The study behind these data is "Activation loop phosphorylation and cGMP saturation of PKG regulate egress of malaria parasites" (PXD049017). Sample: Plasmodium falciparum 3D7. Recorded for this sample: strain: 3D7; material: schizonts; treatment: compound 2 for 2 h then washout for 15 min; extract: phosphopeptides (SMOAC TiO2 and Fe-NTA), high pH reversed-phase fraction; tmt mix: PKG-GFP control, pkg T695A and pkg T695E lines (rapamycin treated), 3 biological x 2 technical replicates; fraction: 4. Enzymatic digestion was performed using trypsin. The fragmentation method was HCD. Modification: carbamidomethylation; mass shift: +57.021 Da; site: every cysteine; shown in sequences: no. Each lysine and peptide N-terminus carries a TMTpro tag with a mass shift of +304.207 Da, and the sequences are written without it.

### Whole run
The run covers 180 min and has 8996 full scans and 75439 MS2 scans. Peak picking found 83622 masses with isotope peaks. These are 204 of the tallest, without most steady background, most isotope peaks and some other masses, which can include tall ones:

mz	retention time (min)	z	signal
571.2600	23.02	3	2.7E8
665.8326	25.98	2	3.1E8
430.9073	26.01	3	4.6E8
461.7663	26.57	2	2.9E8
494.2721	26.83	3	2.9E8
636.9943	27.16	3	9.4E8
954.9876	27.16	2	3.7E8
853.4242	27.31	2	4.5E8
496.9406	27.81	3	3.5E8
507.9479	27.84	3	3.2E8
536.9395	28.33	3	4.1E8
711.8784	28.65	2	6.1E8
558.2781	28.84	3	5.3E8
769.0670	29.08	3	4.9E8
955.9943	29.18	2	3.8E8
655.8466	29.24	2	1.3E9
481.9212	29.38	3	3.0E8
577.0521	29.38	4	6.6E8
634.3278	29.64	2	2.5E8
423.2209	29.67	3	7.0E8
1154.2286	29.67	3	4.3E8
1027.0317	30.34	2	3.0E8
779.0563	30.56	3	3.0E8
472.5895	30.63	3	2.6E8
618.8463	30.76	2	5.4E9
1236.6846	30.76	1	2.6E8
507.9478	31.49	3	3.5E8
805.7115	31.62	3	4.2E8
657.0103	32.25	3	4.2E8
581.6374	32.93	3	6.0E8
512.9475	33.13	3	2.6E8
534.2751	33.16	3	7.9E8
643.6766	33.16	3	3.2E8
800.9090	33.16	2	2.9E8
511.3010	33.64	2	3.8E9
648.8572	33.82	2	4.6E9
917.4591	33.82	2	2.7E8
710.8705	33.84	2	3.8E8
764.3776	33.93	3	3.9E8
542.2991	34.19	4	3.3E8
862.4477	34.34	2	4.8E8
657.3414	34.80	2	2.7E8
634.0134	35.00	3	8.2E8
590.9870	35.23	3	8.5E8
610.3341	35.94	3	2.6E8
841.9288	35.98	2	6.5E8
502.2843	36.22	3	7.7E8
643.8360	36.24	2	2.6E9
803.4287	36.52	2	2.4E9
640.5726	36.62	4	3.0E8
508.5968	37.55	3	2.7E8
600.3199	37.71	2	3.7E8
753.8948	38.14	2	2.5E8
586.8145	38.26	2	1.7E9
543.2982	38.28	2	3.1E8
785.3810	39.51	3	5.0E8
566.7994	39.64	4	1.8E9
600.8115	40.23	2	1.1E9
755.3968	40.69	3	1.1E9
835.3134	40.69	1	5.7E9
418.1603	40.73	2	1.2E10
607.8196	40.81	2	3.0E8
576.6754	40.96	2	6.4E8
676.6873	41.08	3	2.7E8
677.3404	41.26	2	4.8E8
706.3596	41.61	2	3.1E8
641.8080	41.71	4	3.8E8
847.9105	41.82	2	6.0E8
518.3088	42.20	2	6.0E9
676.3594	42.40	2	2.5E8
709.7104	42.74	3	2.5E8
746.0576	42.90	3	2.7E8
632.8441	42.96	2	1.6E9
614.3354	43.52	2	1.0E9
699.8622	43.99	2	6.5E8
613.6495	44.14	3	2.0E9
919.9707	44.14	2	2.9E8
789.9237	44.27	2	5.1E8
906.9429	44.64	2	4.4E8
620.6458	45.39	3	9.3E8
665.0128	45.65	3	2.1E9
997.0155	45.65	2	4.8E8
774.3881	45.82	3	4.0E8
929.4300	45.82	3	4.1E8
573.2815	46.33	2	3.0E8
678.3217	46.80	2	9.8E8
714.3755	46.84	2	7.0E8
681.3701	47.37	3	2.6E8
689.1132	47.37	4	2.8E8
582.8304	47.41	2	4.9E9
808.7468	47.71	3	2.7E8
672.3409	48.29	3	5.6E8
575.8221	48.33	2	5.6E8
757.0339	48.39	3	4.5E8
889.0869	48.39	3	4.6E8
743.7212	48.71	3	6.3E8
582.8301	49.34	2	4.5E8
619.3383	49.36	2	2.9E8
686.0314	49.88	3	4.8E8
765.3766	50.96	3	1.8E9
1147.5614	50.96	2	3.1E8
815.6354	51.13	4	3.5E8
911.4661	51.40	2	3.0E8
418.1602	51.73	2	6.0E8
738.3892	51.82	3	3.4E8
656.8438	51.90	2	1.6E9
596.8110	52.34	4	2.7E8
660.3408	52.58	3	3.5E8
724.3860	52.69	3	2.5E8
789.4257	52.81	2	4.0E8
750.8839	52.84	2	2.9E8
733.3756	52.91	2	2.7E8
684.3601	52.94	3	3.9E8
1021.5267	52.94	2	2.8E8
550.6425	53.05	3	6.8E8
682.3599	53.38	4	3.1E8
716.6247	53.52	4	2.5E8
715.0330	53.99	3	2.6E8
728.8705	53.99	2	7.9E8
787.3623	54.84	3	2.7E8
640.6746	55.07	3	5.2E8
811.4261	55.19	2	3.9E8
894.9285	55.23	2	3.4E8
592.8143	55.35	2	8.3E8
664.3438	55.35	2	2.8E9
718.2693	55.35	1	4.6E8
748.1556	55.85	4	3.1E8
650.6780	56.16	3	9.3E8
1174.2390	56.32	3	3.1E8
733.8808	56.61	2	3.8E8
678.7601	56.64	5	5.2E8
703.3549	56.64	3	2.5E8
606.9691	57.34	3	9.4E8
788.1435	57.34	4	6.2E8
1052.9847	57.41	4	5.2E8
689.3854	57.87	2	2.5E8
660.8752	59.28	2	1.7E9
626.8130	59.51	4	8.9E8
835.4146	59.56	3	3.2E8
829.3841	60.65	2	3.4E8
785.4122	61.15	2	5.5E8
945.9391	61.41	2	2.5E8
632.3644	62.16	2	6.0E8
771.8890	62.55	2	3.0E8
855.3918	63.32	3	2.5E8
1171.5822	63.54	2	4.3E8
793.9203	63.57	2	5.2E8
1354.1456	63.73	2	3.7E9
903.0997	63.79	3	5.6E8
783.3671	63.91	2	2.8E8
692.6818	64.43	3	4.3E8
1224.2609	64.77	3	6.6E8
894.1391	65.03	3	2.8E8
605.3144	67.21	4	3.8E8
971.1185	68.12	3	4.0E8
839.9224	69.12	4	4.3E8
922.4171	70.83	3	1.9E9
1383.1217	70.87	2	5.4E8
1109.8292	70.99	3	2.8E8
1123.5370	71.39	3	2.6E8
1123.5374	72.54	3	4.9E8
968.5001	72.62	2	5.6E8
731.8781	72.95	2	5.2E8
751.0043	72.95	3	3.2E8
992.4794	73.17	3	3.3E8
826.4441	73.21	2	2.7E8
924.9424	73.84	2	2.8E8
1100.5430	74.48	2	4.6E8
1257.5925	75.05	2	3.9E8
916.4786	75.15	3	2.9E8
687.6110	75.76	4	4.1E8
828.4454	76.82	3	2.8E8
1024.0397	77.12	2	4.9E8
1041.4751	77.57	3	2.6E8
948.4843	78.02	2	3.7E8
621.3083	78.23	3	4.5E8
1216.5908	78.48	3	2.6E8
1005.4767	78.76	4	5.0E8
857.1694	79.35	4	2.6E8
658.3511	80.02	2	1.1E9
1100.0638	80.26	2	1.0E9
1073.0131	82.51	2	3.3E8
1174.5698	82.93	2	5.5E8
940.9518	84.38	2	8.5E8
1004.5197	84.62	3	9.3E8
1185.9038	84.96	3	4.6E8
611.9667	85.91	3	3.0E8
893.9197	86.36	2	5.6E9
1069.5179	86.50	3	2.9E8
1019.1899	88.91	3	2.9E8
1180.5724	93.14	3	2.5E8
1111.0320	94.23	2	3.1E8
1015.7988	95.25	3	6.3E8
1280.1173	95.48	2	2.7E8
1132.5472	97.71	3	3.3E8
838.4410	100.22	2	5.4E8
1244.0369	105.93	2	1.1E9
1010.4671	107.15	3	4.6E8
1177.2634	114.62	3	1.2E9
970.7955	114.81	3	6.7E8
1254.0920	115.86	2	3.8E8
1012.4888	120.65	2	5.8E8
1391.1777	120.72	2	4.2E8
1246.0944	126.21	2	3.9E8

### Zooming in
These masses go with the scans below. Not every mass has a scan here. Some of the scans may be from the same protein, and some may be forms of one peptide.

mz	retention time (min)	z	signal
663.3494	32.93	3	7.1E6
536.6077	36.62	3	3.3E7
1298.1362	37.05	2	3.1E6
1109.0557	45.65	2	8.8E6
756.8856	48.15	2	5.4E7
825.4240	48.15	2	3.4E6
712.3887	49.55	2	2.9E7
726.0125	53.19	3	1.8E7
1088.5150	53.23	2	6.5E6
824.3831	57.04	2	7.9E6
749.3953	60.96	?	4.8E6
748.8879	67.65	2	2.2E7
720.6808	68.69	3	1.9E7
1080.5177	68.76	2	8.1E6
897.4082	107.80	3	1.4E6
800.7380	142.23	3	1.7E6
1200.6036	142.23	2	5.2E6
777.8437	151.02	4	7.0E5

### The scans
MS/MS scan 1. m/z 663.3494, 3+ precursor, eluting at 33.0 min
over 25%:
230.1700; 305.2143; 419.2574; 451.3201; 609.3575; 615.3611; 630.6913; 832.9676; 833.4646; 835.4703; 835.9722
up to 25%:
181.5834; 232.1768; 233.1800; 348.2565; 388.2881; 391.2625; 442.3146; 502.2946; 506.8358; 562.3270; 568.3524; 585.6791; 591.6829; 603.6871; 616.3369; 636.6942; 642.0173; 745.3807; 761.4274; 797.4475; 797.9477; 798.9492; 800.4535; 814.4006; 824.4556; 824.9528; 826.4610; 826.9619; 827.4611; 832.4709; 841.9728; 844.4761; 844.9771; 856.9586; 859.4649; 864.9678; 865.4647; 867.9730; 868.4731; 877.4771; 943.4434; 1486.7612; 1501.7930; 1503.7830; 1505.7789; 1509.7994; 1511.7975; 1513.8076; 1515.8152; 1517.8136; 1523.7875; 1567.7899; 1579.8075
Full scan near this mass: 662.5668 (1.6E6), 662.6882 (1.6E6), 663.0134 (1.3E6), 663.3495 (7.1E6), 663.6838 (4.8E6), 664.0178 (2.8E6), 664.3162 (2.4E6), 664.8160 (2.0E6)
Ranking: {"NM[Oxidation]NES[Phospho]EKK": "very likely, 90%"}
Protein: Major facilitator superfamily domain-containing protein, putative (PF3D7_1203400, Q8I611)
Peak assignments: 305.2143 (cleaved tag); 630.6913 (parent-H3PO4^3); 451.3201 (y1); 419.2574 (b1); 391.2625 (a1); 1505.7789 (y7-CH4SO); 506.8358 (y3^2); 642.0173 (parent-CH4SO^3); 745.3807 (b4-CH4SO); 442.3146 (y2^2); 616.3369 (b3-CH4SO); 502.2946 (b2-CH4SO)

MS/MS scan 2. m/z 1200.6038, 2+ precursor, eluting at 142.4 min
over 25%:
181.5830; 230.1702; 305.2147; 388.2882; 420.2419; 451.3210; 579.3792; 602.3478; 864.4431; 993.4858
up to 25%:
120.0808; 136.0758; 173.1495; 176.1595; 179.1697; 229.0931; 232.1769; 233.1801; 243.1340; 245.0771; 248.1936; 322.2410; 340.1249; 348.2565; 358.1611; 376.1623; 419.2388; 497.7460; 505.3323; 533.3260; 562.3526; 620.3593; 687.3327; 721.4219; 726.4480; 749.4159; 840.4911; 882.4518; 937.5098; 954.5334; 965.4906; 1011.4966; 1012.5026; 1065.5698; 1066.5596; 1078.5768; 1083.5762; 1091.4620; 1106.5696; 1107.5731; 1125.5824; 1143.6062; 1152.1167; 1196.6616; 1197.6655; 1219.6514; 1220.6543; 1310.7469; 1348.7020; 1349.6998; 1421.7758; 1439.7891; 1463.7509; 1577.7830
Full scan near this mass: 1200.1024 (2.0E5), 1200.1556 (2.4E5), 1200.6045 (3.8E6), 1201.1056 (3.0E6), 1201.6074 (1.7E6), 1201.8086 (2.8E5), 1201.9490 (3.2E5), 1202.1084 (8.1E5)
Ranking: {"DLS[Phospho]FDELLENNFQK": "near certain, 99%"}
Protein: Major facilitator superfamily domain-containing protein, putative (PF3D7_1203400, Q8I611)
Peak assignments: 420.2419 (b1); 451.3210 (y1); 305.2147 (cleaved tag); 864.4431 (b5-H3PO4); 579.3792 (y2); 993.4858 (b6-H3PO4); 602.3478 (b3-H3PO4); 1107.5731 (b7-H3PO4 13C); 1106.5696 (b7-H3PO4); 533.3260 (b2); 726.4480 (y3); 840.4911 (y4); 1220.6543 (b8-H3PO4 13C); 954.5334 (y5); 749.4159 (b4-H3PO4); 1083.5762 (y6); 1219.6514 (b8-H3PO4); 120.0808 (imm F); 505.3323 (a2); 562.3526 (y2-NH3); 1197.6655 (y7 13C); 1066.5596 (y6-NH3); 229.0931 (int. NN); 1348.7020 (b9-H3PO4); 1196.6616 (y7); 245.0771 (int. DE); 376.1623 (int. NNF); 937.5098 (y5-NH3); 1091.4620 (b6); 358.1611 (int. DEL); 1065.5698 (y6-H2O); 243.1340 (int. EL)

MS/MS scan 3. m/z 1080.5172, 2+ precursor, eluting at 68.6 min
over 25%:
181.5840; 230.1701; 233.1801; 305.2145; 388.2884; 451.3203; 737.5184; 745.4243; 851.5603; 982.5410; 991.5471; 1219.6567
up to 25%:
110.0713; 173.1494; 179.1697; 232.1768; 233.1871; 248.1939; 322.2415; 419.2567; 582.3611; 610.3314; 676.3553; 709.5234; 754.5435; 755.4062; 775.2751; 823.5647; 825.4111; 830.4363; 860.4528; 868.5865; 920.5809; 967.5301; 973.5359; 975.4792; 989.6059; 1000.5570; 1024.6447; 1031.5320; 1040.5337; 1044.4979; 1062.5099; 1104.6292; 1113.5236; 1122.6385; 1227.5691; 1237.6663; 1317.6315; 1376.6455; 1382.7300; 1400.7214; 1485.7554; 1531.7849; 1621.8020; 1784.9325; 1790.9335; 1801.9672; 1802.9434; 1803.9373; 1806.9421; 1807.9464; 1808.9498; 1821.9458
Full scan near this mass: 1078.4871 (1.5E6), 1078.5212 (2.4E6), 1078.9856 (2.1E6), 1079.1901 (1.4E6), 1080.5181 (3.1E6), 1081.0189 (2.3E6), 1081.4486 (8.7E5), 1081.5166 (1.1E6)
Ranking: {"KNS[Phospho]S[Phospho]DDYMK": "near certain, 99%"}
Protein: Major facilitator superfamily domain-containing protein, putative (PF3D7_1203400, Q8I611)
Peak assignments: 451.3203 (y1); 305.2145 (cleaved tag); 737.5184 (b1); 745.4243 (y3); 851.5603 (b2); 582.3611 (y2); 860.4528 (y4); 920.5809 (b3-H3PO4); 975.4792 (y5); 709.5234 (a1); 1044.4979 (y6-H3PO4); 1317.6315 (b6-H3PO4); 1031.5320 (parent-H3PO4^2); 1000.5570 (b3-H2O); 823.5647 (a2)

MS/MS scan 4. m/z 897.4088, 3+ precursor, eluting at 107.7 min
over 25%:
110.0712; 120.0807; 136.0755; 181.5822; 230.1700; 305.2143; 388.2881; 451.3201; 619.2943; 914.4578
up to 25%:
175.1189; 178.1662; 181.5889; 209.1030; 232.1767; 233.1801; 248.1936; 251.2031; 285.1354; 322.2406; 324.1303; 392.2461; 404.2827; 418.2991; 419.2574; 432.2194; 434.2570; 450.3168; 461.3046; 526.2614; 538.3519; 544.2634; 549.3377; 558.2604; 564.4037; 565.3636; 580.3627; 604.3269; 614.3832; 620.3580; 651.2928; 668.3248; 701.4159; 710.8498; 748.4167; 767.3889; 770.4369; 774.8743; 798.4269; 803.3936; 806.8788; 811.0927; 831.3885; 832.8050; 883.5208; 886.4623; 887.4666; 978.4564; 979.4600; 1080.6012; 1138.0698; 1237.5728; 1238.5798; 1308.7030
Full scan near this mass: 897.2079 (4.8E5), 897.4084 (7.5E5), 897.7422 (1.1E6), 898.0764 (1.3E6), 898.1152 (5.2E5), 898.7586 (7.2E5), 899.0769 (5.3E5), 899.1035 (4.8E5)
Ranking: {"SM[Oxidation]EYFHADIS[Phospho]QIS[Phospho]SYK": "near certain, 98%"}
Protein: Major facilitator superfamily domain-containing protein, putative (PF3D7_1203400, Q8I611)
Peak assignments: 451.3201 (y1); 110.0712 (imm H); 136.0755 (imm Y); 305.2143 (cleaved tag); 120.0807 (imm F); 914.4578 (b5-CH4SO); 770.4369 (y4-H3PO4); 651.2928 (b8^2); 604.3269 (b3-CH4SO); 767.3889 (b4-CH4SO); 614.3832 (y2); 831.3885 (b4); 701.4159 (y3); 979.4600 (b5 13C); 558.2604 (b6^2); 978.4564 (b5); 668.3248 (b3); 883.5208 (y5-H3PO4); 392.2461 (b1); 324.1303 (int. HAD); 1238.5798 (b8-CH4SO 13C); 285.1354 (int. FH); 209.1030 (int. HA); 803.3936 (a4); 1237.5728 (b8-CH4SO)

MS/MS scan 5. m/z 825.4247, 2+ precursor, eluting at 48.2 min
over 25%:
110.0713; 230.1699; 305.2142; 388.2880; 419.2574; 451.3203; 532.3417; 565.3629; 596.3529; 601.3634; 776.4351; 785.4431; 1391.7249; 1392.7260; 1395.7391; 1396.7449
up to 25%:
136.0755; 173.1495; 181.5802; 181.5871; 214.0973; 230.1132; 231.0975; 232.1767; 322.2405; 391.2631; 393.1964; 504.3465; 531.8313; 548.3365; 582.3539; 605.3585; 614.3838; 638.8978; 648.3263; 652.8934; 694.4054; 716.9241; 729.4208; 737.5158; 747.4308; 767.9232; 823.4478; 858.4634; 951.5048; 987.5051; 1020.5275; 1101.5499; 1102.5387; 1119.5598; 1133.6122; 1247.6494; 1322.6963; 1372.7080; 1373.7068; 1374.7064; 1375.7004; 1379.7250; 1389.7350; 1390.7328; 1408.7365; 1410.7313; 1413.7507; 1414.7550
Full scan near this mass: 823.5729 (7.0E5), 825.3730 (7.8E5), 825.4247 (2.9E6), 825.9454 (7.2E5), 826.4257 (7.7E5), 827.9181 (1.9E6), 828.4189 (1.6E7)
Ranking: {"NLS[Phospho]QEENK": "near certain, 99%"}
Protein: Major facilitator superfamily domain-containing protein, putative (PF3D7_1203400, Q8I611)
Peak assignments: 776.4351 (parent-H3PO4^2); 419.2574 (b1); 305.2142 (cleaved tag); 451.3203 (y1); 565.3629 (y2); 601.3634 (b3-H3PO4); 532.3417 (b2); 858.4634 (b5-H3PO4); 729.4208 (b4-H3PO4); 694.4054 (y3); 504.3465 (a2); 987.5051 (b6-H3PO4); 1020.5275 (y6-H3PO4); 1101.5499 (b7-H3PO4); 823.4478 (y4); 1133.6122 (y7-H3PO4); 951.5048 (y5); 391.2631 (a1); 548.3365 (y2-NH3)

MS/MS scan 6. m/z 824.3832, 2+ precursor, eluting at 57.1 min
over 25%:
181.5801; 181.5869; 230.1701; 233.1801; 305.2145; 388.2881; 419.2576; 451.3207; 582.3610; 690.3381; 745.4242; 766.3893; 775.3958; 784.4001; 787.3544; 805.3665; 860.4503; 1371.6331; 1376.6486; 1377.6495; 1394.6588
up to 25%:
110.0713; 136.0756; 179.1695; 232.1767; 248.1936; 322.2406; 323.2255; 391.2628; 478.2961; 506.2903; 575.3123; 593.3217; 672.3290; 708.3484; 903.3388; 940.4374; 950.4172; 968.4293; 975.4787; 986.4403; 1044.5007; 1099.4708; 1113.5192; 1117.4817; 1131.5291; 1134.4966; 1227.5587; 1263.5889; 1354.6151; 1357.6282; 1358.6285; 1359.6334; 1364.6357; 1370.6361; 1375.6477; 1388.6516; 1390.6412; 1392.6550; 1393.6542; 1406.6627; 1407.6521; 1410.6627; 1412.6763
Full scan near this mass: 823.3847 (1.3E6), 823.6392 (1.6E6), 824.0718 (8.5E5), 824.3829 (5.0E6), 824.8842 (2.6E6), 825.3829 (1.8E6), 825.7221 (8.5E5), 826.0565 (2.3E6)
Against scan 3, the neutral mass is about 512.27 Da lighter. Shared peaks include that scan's y1, y2, y3, y4 and y5.
Ranking: {"NSS[Phospho]DDYMK": "near certain, 99%"}
Protein: Major facilitator superfamily domain-containing protein, putative (PF3D7_1203400, Q8I611)
Peak assignments: 451.3207 (y1); 305.2145 (cleaved tag); 775.3958 (parent-H3PO4^2); 419.2576 (b1); 745.4242 (y3); 582.3610 (y2); 805.3665 (b5-H3PO4); 860.4503 (y4); 690.3381 (b4-H3PO4); 575.3123 (b3-H3PO4); 1131.5291 (y7-H3PO4); 506.2903 (b2); 391.2628 (a1); 1099.4708 (b7-H3PO4); 968.4293 (b6-H3PO4); 975.4787 (y5); 478.2961 (a2); 1044.5007 (y6-H3PO4); 136.0756 (imm Y); 903.3388 (b5)

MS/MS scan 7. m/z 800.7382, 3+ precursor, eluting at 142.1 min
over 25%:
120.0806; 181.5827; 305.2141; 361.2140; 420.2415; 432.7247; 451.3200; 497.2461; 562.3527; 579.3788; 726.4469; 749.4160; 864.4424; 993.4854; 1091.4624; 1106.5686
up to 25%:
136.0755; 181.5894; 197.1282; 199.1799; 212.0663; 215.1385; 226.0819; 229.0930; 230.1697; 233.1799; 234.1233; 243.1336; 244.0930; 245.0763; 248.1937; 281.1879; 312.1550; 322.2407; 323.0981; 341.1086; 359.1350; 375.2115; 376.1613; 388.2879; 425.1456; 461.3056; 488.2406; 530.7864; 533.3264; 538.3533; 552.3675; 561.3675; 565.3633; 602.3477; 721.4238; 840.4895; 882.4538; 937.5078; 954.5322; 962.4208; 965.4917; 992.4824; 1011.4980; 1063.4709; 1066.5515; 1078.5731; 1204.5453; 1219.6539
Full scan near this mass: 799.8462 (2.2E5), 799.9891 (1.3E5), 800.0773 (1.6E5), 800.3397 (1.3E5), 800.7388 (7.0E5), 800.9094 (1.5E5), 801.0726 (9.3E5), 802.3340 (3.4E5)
Same neutral mass as scan 2, at another charge and at about the same time. Recurring here: scan 2's b1, b2, b6, y1, y2, y3, y4 and y5.
Ranking: {"DLS[Phospho]FDELLENNFQK": "near certain, 99%"}
Protein: Major facilitator superfamily domain-containing protein, putative (PF3D7_1203400, Q8I611)
Peak assignments: 451.3200 (y1); 993.4854 (b6-H3PO4); 864.4424 (b5-H3PO4); 1091.4624 (b6); 579.3788 (y2); 420.2415 (b1); 749.4160 (b4-H3PO4); 1106.5686 (b7-H3PO4); 305.2141 (cleaved tag); 726.4469 (y3); 562.3527 (y2-NH3); 120.0806 (imm F); 602.3477 (b3-H3PO4); 245.0763 (int. DE); 533.3264 (b2); 243.1336 (int. EL); 1219.6539 (b8-H3PO4); 954.5322 (y5); 962.4208 (b5); 840.4895 (y4); 215.1385 (int. EL-CO); 561.3675 (y2-H2O); 1204.5453 (b7); 226.0819 (int. EN-H2O); 1066.5515 (y6-NH3); 937.5078 (y5-NH3); 229.0930 (int. NN); 376.1613 (int. NNF); 244.0930 (int. EN); 1063.4709 (a6)

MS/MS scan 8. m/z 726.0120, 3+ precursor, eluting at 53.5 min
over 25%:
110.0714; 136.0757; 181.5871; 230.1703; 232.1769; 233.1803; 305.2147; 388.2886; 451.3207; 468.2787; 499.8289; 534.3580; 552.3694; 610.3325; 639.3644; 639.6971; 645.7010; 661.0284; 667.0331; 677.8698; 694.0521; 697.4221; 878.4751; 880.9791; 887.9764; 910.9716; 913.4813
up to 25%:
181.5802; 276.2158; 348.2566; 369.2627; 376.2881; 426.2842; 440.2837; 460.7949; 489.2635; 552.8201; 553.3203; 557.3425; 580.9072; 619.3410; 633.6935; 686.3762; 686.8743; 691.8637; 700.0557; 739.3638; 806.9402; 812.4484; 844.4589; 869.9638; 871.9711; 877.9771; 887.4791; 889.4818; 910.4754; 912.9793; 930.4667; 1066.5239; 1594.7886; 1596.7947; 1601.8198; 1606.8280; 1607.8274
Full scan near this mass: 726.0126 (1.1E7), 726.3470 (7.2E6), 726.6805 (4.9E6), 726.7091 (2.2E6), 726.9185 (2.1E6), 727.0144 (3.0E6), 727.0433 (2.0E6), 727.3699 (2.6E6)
Ranking: {"KNS[Phospho]SDDY[Phospho]M[Oxidation]K": "likely, 75%", "KNS[Phospho]S[Phospho]DDYM[Oxidation]K": "long shot, 10%", "KNSS[Phospho]DDY[Phospho]M[Oxidation]K": "long shot, 5%"}
Protein: Major facilitator superfamily domain-containing protein, putative (PF3D7_1203400, Q8I611)
Peak assignments, taking the likeliest candidate: 451.3207 (y1); 305.2147 (cleaved tag); 534.3580 (y2-CH4SO); 136.0757 (imm Y); 369.2627 (b1^2); 426.2842 (b2^2); 460.7949 (b3-H3PO4^2); 619.3410 (b6-H3PO4^2)

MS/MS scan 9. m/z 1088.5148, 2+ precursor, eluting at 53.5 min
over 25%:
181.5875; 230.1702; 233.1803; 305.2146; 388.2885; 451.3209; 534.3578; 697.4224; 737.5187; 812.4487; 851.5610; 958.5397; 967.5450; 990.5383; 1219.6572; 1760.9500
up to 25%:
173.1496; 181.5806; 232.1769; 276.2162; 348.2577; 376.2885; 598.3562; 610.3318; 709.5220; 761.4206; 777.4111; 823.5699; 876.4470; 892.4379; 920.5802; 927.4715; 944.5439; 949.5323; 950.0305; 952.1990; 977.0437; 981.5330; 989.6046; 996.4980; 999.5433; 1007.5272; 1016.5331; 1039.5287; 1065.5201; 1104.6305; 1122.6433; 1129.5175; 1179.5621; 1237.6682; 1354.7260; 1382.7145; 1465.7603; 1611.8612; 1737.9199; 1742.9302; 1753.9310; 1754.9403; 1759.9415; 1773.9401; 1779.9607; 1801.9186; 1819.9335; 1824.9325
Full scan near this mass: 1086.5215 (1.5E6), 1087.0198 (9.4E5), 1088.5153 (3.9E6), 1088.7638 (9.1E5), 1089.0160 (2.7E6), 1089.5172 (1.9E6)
Relative to scan 3, this peptide measures about 16.00 Da heavier. Shared peaks include scan 3's b1, b2 and y1. Shifted by that mass: that scan's y2 to 598.3562, y3 to 761.4206, y4 to 876.4470.
Ranking: {"KNS[Phospho]S[Phospho]DDYM[Oxidation]K": "likely, 80%", "KNS[Phospho]SDDY[Phospho]M[Oxidation]K": "long shot, 10%", "KNSS[Phospho]DDY[Phospho]M[Oxidation]K": "long shot, 5%"}
Protein: Major facilitator superfamily domain-containing protein, putative (PF3D7_1203400, Q8I611)
Peak assignments, taking the likeliest candidate: 305.2146 (cleaved tag); 737.5187 (b1); 451.3209 (y1); 851.5610 (b2); 697.4224 (y3-CH4SO); 534.3578 (y2-CH4SO); 812.4487 (y4-CH4SO); 920.5802 (b3-H3PO4); 709.5220 (a1); 761.4206 (y3); 876.4470 (y4); 598.3562 (y2); 823.5699 (a2); 927.4715 (y5-CH4SO); 1039.5287 (parent-H3PO4^2)

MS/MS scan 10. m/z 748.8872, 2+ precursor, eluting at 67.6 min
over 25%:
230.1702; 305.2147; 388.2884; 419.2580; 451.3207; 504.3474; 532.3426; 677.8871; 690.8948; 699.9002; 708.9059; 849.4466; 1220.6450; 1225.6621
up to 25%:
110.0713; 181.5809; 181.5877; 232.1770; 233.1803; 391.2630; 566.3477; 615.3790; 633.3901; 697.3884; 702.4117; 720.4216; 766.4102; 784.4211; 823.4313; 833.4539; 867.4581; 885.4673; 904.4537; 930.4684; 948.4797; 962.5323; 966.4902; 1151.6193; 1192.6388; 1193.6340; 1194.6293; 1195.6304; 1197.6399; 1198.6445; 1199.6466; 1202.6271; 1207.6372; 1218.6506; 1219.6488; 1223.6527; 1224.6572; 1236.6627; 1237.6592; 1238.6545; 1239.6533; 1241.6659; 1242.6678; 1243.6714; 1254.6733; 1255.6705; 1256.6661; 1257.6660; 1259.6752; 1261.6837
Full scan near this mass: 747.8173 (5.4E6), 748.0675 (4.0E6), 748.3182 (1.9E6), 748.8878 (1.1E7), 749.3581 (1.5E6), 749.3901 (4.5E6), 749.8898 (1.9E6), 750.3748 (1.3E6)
Ranking: {"NITS[Phospho]MDK": "very likely, 95%"}
Protein: Major facilitator superfamily domain-containing protein, putative (PF3D7_1203400, Q8I611)
Peak assignments: 419.2580 (b1); 451.3207 (y1); 699.9002 (parent-H3PO4^2); 532.3426 (b2); 305.2147 (cleaved tag); 504.3474 (a2); 766.4102 (y4-H3PO4); 633.3901 (b3); 697.3884 (y3); 566.3477 (y2); 867.4581 (y5-H3PO4); 702.4117 (b4-H3PO4); 948.4797 (b6-H3PO4); 391.2630 (a1); 615.3790 (b3-H2O); 833.4539 (b5-H3PO4)

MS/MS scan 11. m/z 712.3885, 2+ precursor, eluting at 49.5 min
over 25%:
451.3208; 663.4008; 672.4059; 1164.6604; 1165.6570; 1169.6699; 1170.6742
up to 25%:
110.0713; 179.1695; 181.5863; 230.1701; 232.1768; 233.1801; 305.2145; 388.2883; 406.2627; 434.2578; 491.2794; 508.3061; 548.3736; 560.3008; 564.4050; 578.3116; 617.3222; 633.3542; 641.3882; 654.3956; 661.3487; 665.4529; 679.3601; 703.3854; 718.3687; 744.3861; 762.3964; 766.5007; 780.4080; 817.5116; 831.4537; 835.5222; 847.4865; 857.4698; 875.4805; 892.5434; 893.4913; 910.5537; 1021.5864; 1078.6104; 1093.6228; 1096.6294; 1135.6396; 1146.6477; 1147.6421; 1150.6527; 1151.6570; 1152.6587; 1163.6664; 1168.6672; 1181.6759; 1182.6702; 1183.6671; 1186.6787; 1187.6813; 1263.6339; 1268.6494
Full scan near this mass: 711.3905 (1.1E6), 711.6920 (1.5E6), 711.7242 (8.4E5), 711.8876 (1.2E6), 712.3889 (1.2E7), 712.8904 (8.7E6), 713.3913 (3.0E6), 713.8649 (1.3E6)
Ranking: {"EGS[Phospho]TTLK": "likely, 75%", "EGST[Phospho]TLK": "long shot, 20%"}
Protein: Protein kinase domain-containing protein (PF3D7_1321100, C0H5C8)
Peak assignments, taking the likeliest candidate: 663.4008 (parent-H3PO4^2); 451.3208 (y1); 434.2578 (b1); 560.3008 (b3-H3PO4); 305.2145 (cleaved tag); 892.5434 (y6-H3PO4); 564.4050 (y2); 875.4805 (b6-H3PO4); 762.3964 (b5-H3PO4); 766.5007 (y4); 665.4529 (y3); 491.2794 (b2); 661.3487 (b4-H3PO4); 406.2627 (a1); 835.5222 (y5-H3PO4); 703.3854 (parent-H2O^2)

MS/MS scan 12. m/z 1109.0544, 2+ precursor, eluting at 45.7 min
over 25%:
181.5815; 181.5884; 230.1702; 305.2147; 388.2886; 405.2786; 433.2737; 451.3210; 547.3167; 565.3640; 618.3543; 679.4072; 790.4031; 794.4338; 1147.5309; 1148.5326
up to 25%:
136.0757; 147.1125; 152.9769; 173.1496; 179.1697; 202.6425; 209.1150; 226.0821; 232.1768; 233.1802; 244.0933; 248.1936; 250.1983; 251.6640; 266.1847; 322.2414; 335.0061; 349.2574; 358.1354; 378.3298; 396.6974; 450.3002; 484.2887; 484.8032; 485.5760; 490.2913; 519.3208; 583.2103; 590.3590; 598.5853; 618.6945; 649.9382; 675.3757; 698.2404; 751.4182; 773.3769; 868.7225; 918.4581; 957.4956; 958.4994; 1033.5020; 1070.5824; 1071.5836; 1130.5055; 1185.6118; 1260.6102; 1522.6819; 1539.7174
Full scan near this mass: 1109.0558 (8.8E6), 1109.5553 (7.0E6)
Ranking: {"QNAGDQNDLYDNNK": "near certain, 99%"}
Protein: Protein kinase domain-containing protein (PF3D7_1321100, C0H5C8)
Peak assignments: 305.2147 (cleaved tag); 433.2737 (b1); 547.3167 (b2); 679.4072 (y3); 451.3210 (y1); 790.4031 (b5); 405.2786 (a1); 1148.5326 (b8 13C); 1147.5309 (b8); 794.4338 (y4); 565.3640 (y2); 618.3543 (b3); 590.3590 (a3); 519.3208 (a2); 958.4994 (y5 13C); 957.4956 (y5); 918.4581 (b6); 675.3757 (b4); 1071.5836 (y6 13C); 358.1354 (int. DQN); 1260.6102 (b9); 1130.5055 (b8-NH3); 1070.5824 (y6); 1185.6118 (y7); 773.3769 (b5-NH3); 136.0757 (imm Y); 244.0933 (int. DQ)

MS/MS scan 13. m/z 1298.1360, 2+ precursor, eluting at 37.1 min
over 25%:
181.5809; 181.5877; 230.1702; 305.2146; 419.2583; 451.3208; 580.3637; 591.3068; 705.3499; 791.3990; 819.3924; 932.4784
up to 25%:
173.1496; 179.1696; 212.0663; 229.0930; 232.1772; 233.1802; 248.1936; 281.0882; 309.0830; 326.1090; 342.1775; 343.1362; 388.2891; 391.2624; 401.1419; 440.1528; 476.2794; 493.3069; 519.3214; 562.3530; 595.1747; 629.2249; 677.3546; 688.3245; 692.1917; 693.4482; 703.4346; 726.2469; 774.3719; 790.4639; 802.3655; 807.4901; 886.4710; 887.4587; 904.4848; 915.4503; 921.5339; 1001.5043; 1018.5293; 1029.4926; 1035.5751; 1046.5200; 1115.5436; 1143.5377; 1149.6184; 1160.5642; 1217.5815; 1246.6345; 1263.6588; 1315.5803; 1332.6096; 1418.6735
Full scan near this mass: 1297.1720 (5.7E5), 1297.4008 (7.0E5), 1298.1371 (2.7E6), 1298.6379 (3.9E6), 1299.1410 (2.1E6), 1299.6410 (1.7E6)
Ranking: {"NGDNNINNGDNNNNNIEK": "near certain, 99%"}
Protein: Protein kinase domain-containing protein (PF3D7_1321100, C0H5C8)
Peak assignments: 819.3924 (b5); 451.3208 (y1); 580.3637 (y2); 591.3068 (b3); 305.2146 (cleaved tag); 419.2583 (b1); 705.3499 (b4); 932.4784 (b6); 791.3990 (a5); 1046.5200 (b7); 904.4848 (a6); 693.4482 (y3); 229.0930 (int. NN); 802.3655 (b5-NH3); 807.4901 (y4); 476.2794 (b2); 1160.5642 (b8); 921.5339 (y5); 562.3530 (y2-H2O); 391.2624 (a1); 1315.5803 (b10-NH3); 401.1419 (int. GDNN); 1035.5751 (y6); 1332.6096 (b10); 1018.5293 (a7); 1263.6588 (y8); 1029.4926 (b7-NH3); 342.1775 (int. NNI); 1143.5377 (b8-NH3); 1418.6735 (y10-NH3); 343.1362 (int. NNN); 677.3546 (a4); 1217.5815 (b9); 688.3245 (b4-NH3); 1246.6345 (y8-NH3); 790.4639 (y4-NH3); 915.4503 (b6-NH3); 1149.6184 (y7)

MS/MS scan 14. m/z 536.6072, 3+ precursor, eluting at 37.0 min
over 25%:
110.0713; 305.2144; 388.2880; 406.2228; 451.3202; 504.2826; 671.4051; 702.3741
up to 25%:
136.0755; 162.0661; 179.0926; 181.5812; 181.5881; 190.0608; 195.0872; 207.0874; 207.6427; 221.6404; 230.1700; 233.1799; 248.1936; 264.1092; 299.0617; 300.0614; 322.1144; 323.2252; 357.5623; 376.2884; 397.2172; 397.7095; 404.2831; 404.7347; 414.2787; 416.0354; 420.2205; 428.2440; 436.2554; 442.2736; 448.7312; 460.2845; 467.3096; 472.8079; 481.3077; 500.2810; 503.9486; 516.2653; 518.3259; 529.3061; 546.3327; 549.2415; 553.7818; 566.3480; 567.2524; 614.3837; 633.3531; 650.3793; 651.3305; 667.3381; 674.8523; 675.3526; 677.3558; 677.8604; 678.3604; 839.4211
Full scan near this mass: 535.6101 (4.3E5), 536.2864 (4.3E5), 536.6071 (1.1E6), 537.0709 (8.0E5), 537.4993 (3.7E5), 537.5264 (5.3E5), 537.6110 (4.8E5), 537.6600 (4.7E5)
Ranking: {"VNDS[Phospho]HGYK": "near certain, 99%"}
Protein: Major facilitator superfamily domain-containing protein, putative (PF3D7_1203400, Q8I611)
Peak assignments: 110.0713 (imm H); 451.3202 (y1); 305.2144 (cleaved tag); 671.4051 (y3); 702.3741 (b4-H3PO4); 614.3837 (y2); 633.3531 (b3); 404.2831 (b1); 448.7312 (b6-H3PO4^2); 136.0755 (imm Y); 503.9486 (parent-H3PO4^3); 518.3259 (b2); 420.2205 (b5-H3PO4^2); 376.2884 (a1); 404.7347 (y4^2); 195.0872 (int. HG); 553.7818 (y7-H3PO4^2)

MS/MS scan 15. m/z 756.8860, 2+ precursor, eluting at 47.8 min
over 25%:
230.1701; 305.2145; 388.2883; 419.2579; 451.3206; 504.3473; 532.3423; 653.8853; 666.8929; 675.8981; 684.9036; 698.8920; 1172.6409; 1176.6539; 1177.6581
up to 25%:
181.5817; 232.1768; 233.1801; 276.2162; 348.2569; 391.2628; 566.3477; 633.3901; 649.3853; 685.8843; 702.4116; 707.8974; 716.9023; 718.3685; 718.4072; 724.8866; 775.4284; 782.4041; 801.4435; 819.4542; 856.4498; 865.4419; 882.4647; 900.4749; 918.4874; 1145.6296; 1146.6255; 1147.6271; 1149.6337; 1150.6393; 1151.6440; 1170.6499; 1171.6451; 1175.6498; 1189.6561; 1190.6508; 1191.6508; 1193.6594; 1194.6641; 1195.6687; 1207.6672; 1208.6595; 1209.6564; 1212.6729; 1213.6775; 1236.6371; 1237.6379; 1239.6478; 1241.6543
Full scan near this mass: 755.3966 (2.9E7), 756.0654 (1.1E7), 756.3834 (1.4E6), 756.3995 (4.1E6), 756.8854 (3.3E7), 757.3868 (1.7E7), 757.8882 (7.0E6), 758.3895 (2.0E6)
Relative to scan 10, the neutral mass is about 16.00 Da heavier. Shared peaks include scan 10's b1, b2, b3, y1 and y2.
Ranking: {"NITS[Phospho]M[Oxidation]DK": "near certain, 99%"}
Protein: Major facilitator superfamily domain-containing protein, putative (PF3D7_1203400, Q8I611)
Peak assignments: 419.2579 (b1); 451.3206 (y1); 532.3423 (b2); 504.3473 (a2); 305.2145 (cleaved tag); 707.8974 (parent-H3PO4^2); 633.3901 (b3); 391.2628 (a1); 702.4116 (b4-H3PO4); 566.3477 (y2); 649.3853 (y3-CH4SO); 724.8866 (parent-CH4SO^2); 782.4041 (y4-H3PO4)

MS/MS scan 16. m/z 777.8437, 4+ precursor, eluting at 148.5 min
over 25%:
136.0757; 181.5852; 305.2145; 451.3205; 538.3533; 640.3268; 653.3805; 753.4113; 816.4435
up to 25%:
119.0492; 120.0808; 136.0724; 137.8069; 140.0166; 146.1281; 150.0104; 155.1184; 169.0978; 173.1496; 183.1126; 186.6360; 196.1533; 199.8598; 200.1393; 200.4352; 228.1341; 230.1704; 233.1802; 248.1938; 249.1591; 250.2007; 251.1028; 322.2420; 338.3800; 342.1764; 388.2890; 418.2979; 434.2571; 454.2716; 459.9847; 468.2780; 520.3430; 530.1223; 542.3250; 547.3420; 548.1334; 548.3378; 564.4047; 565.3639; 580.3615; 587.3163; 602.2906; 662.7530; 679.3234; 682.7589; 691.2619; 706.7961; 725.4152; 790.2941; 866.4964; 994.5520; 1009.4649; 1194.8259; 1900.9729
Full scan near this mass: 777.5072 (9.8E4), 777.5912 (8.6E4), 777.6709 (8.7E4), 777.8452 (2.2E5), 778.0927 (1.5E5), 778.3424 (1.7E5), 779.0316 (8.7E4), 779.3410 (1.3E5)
Ranking: no confident match

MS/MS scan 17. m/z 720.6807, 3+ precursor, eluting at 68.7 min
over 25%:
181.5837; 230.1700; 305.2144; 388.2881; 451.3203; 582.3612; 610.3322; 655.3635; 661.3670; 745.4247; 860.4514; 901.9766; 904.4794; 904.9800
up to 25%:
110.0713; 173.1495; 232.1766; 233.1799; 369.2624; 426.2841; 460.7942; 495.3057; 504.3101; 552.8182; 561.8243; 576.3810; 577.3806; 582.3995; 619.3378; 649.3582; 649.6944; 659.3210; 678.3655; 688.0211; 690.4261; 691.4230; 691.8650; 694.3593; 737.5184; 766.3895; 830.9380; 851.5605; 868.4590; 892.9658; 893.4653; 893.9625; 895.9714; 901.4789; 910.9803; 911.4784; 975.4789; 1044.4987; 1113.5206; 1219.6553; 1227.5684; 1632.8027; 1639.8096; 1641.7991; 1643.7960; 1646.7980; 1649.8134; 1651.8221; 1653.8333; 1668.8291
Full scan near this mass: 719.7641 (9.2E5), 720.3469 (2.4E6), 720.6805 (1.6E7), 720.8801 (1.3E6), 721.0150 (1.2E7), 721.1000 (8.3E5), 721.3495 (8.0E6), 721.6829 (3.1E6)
Same neutral mass as scan 3, at another charge and at about the same time. Recurring here: scan 3's b1, b2, y1, y2, y3, y4 and y5.
Ranking: {"KNS[Phospho]S[Phospho]DDYMK": "near certain, 99%"}
Protein: Major facilitator superfamily domain-containing protein, putative (PF3D7_1203400, Q8I611)
Peak assignments: 451.3203 (y1); 745.4247 (y3); 305.2144 (cleaved tag); 860.4514 (y4); 582.3612 (y2); 460.7942 (b3-H3PO4^2); 426.2841 (b2^2); 369.2624 (b1^2); 688.0211 (parent-H3PO4^3); 975.4789 (y5); 659.3210 (b6-H3PO4^2); 737.5184 (b1); 851.5605 (b2); 1044.4987 (y6-H3PO4)

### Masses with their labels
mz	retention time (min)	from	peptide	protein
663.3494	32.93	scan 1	NM[Oxidation]NES[Phospho]EKK	Major facilitator superfamily domain-containing protein, putative (Q8I611)
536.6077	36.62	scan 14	VNDS[Phospho]HGYK	Major facilitator superfamily domain-containing protein, putative (Q8I611)
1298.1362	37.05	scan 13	NGDNNINNGDNNNNNIEK	Protein kinase domain-containing protein (C0H5C8)
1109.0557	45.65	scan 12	QNAGDQNDLYDNNK	Protein kinase domain-containing protein (C0H5C8)
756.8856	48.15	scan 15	NITS[Phospho]M[Oxidation]DK	Major facilitator superfamily domain-containing protein, putative (Q8I611)
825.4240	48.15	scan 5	NLS[Phospho]QEENK	Major facilitator superfamily domain-containing protein, putative (Q8I611)
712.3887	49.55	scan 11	EGS[Phospho]TTLK (site uncertain)	Protein kinase domain-containing protein (C0H5C8)
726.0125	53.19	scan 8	KNS[Phospho]SDDY[Phospho]M[Oxidation]K (site uncertain)	Major facilitator superfamily domain-containing protein, putative (Q8I611)
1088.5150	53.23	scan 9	KNS[Phospho]S[Phospho]DDYM[Oxidation]K (site uncertain)	Major facilitator superfamily domain-containing protein, putative (Q8I611)
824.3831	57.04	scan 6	NSS[Phospho]DDYMK	Major facilitator superfamily domain-containing protein, putative (Q8I611)
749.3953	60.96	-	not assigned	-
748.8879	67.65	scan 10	NITS[Phospho]MDK	Major facilitator superfamily domain-containing protein, putative (Q8I611)
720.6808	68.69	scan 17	KNS[Phospho]S[Phospho]DDYMK	Major facilitator superfamily domain-containing protein, putative (Q8I611)
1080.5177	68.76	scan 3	KNS[Phospho]S[Phospho]DDYMK	Major facilitator superfamily domain-containing protein, putative (Q8I611)
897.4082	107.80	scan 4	SM[Oxidation]EYFHADIS[Phospho]QIS[Phospho]SYK	Major facilitator superfamily domain-containing protein, putative (Q8I611)
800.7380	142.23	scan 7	DLS[Phospho]FDELLENNFQK	Major facilitator superfamily domain-containing protein, putative (Q8I611)
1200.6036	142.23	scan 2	DLS[Phospho]FDELLENNFQK	Major facilitator superfamily domain-containing protein, putative (Q8I611)
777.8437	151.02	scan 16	not assigned	-

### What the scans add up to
- Scans 1, 2, 3, 4, 5, 6, 7, 8, 9, 10, 14, 15 and 17: 8 peptides of Major facilitator superfamily domain-containing protein, putative (PF3D7_1203400, Q8I611). These scans cover residues 720-735, 738-745, 760-774, 918-940 and 945-952 of its 1250 residues.
- Scans 11, 12 and 13: 3 peptides of Protein kinase domain-containing protein (PF3D7_1321100, C0H5C8). These scans cover residues 940-946, 1138-1151 and 2430-2447 of its 3447 residues.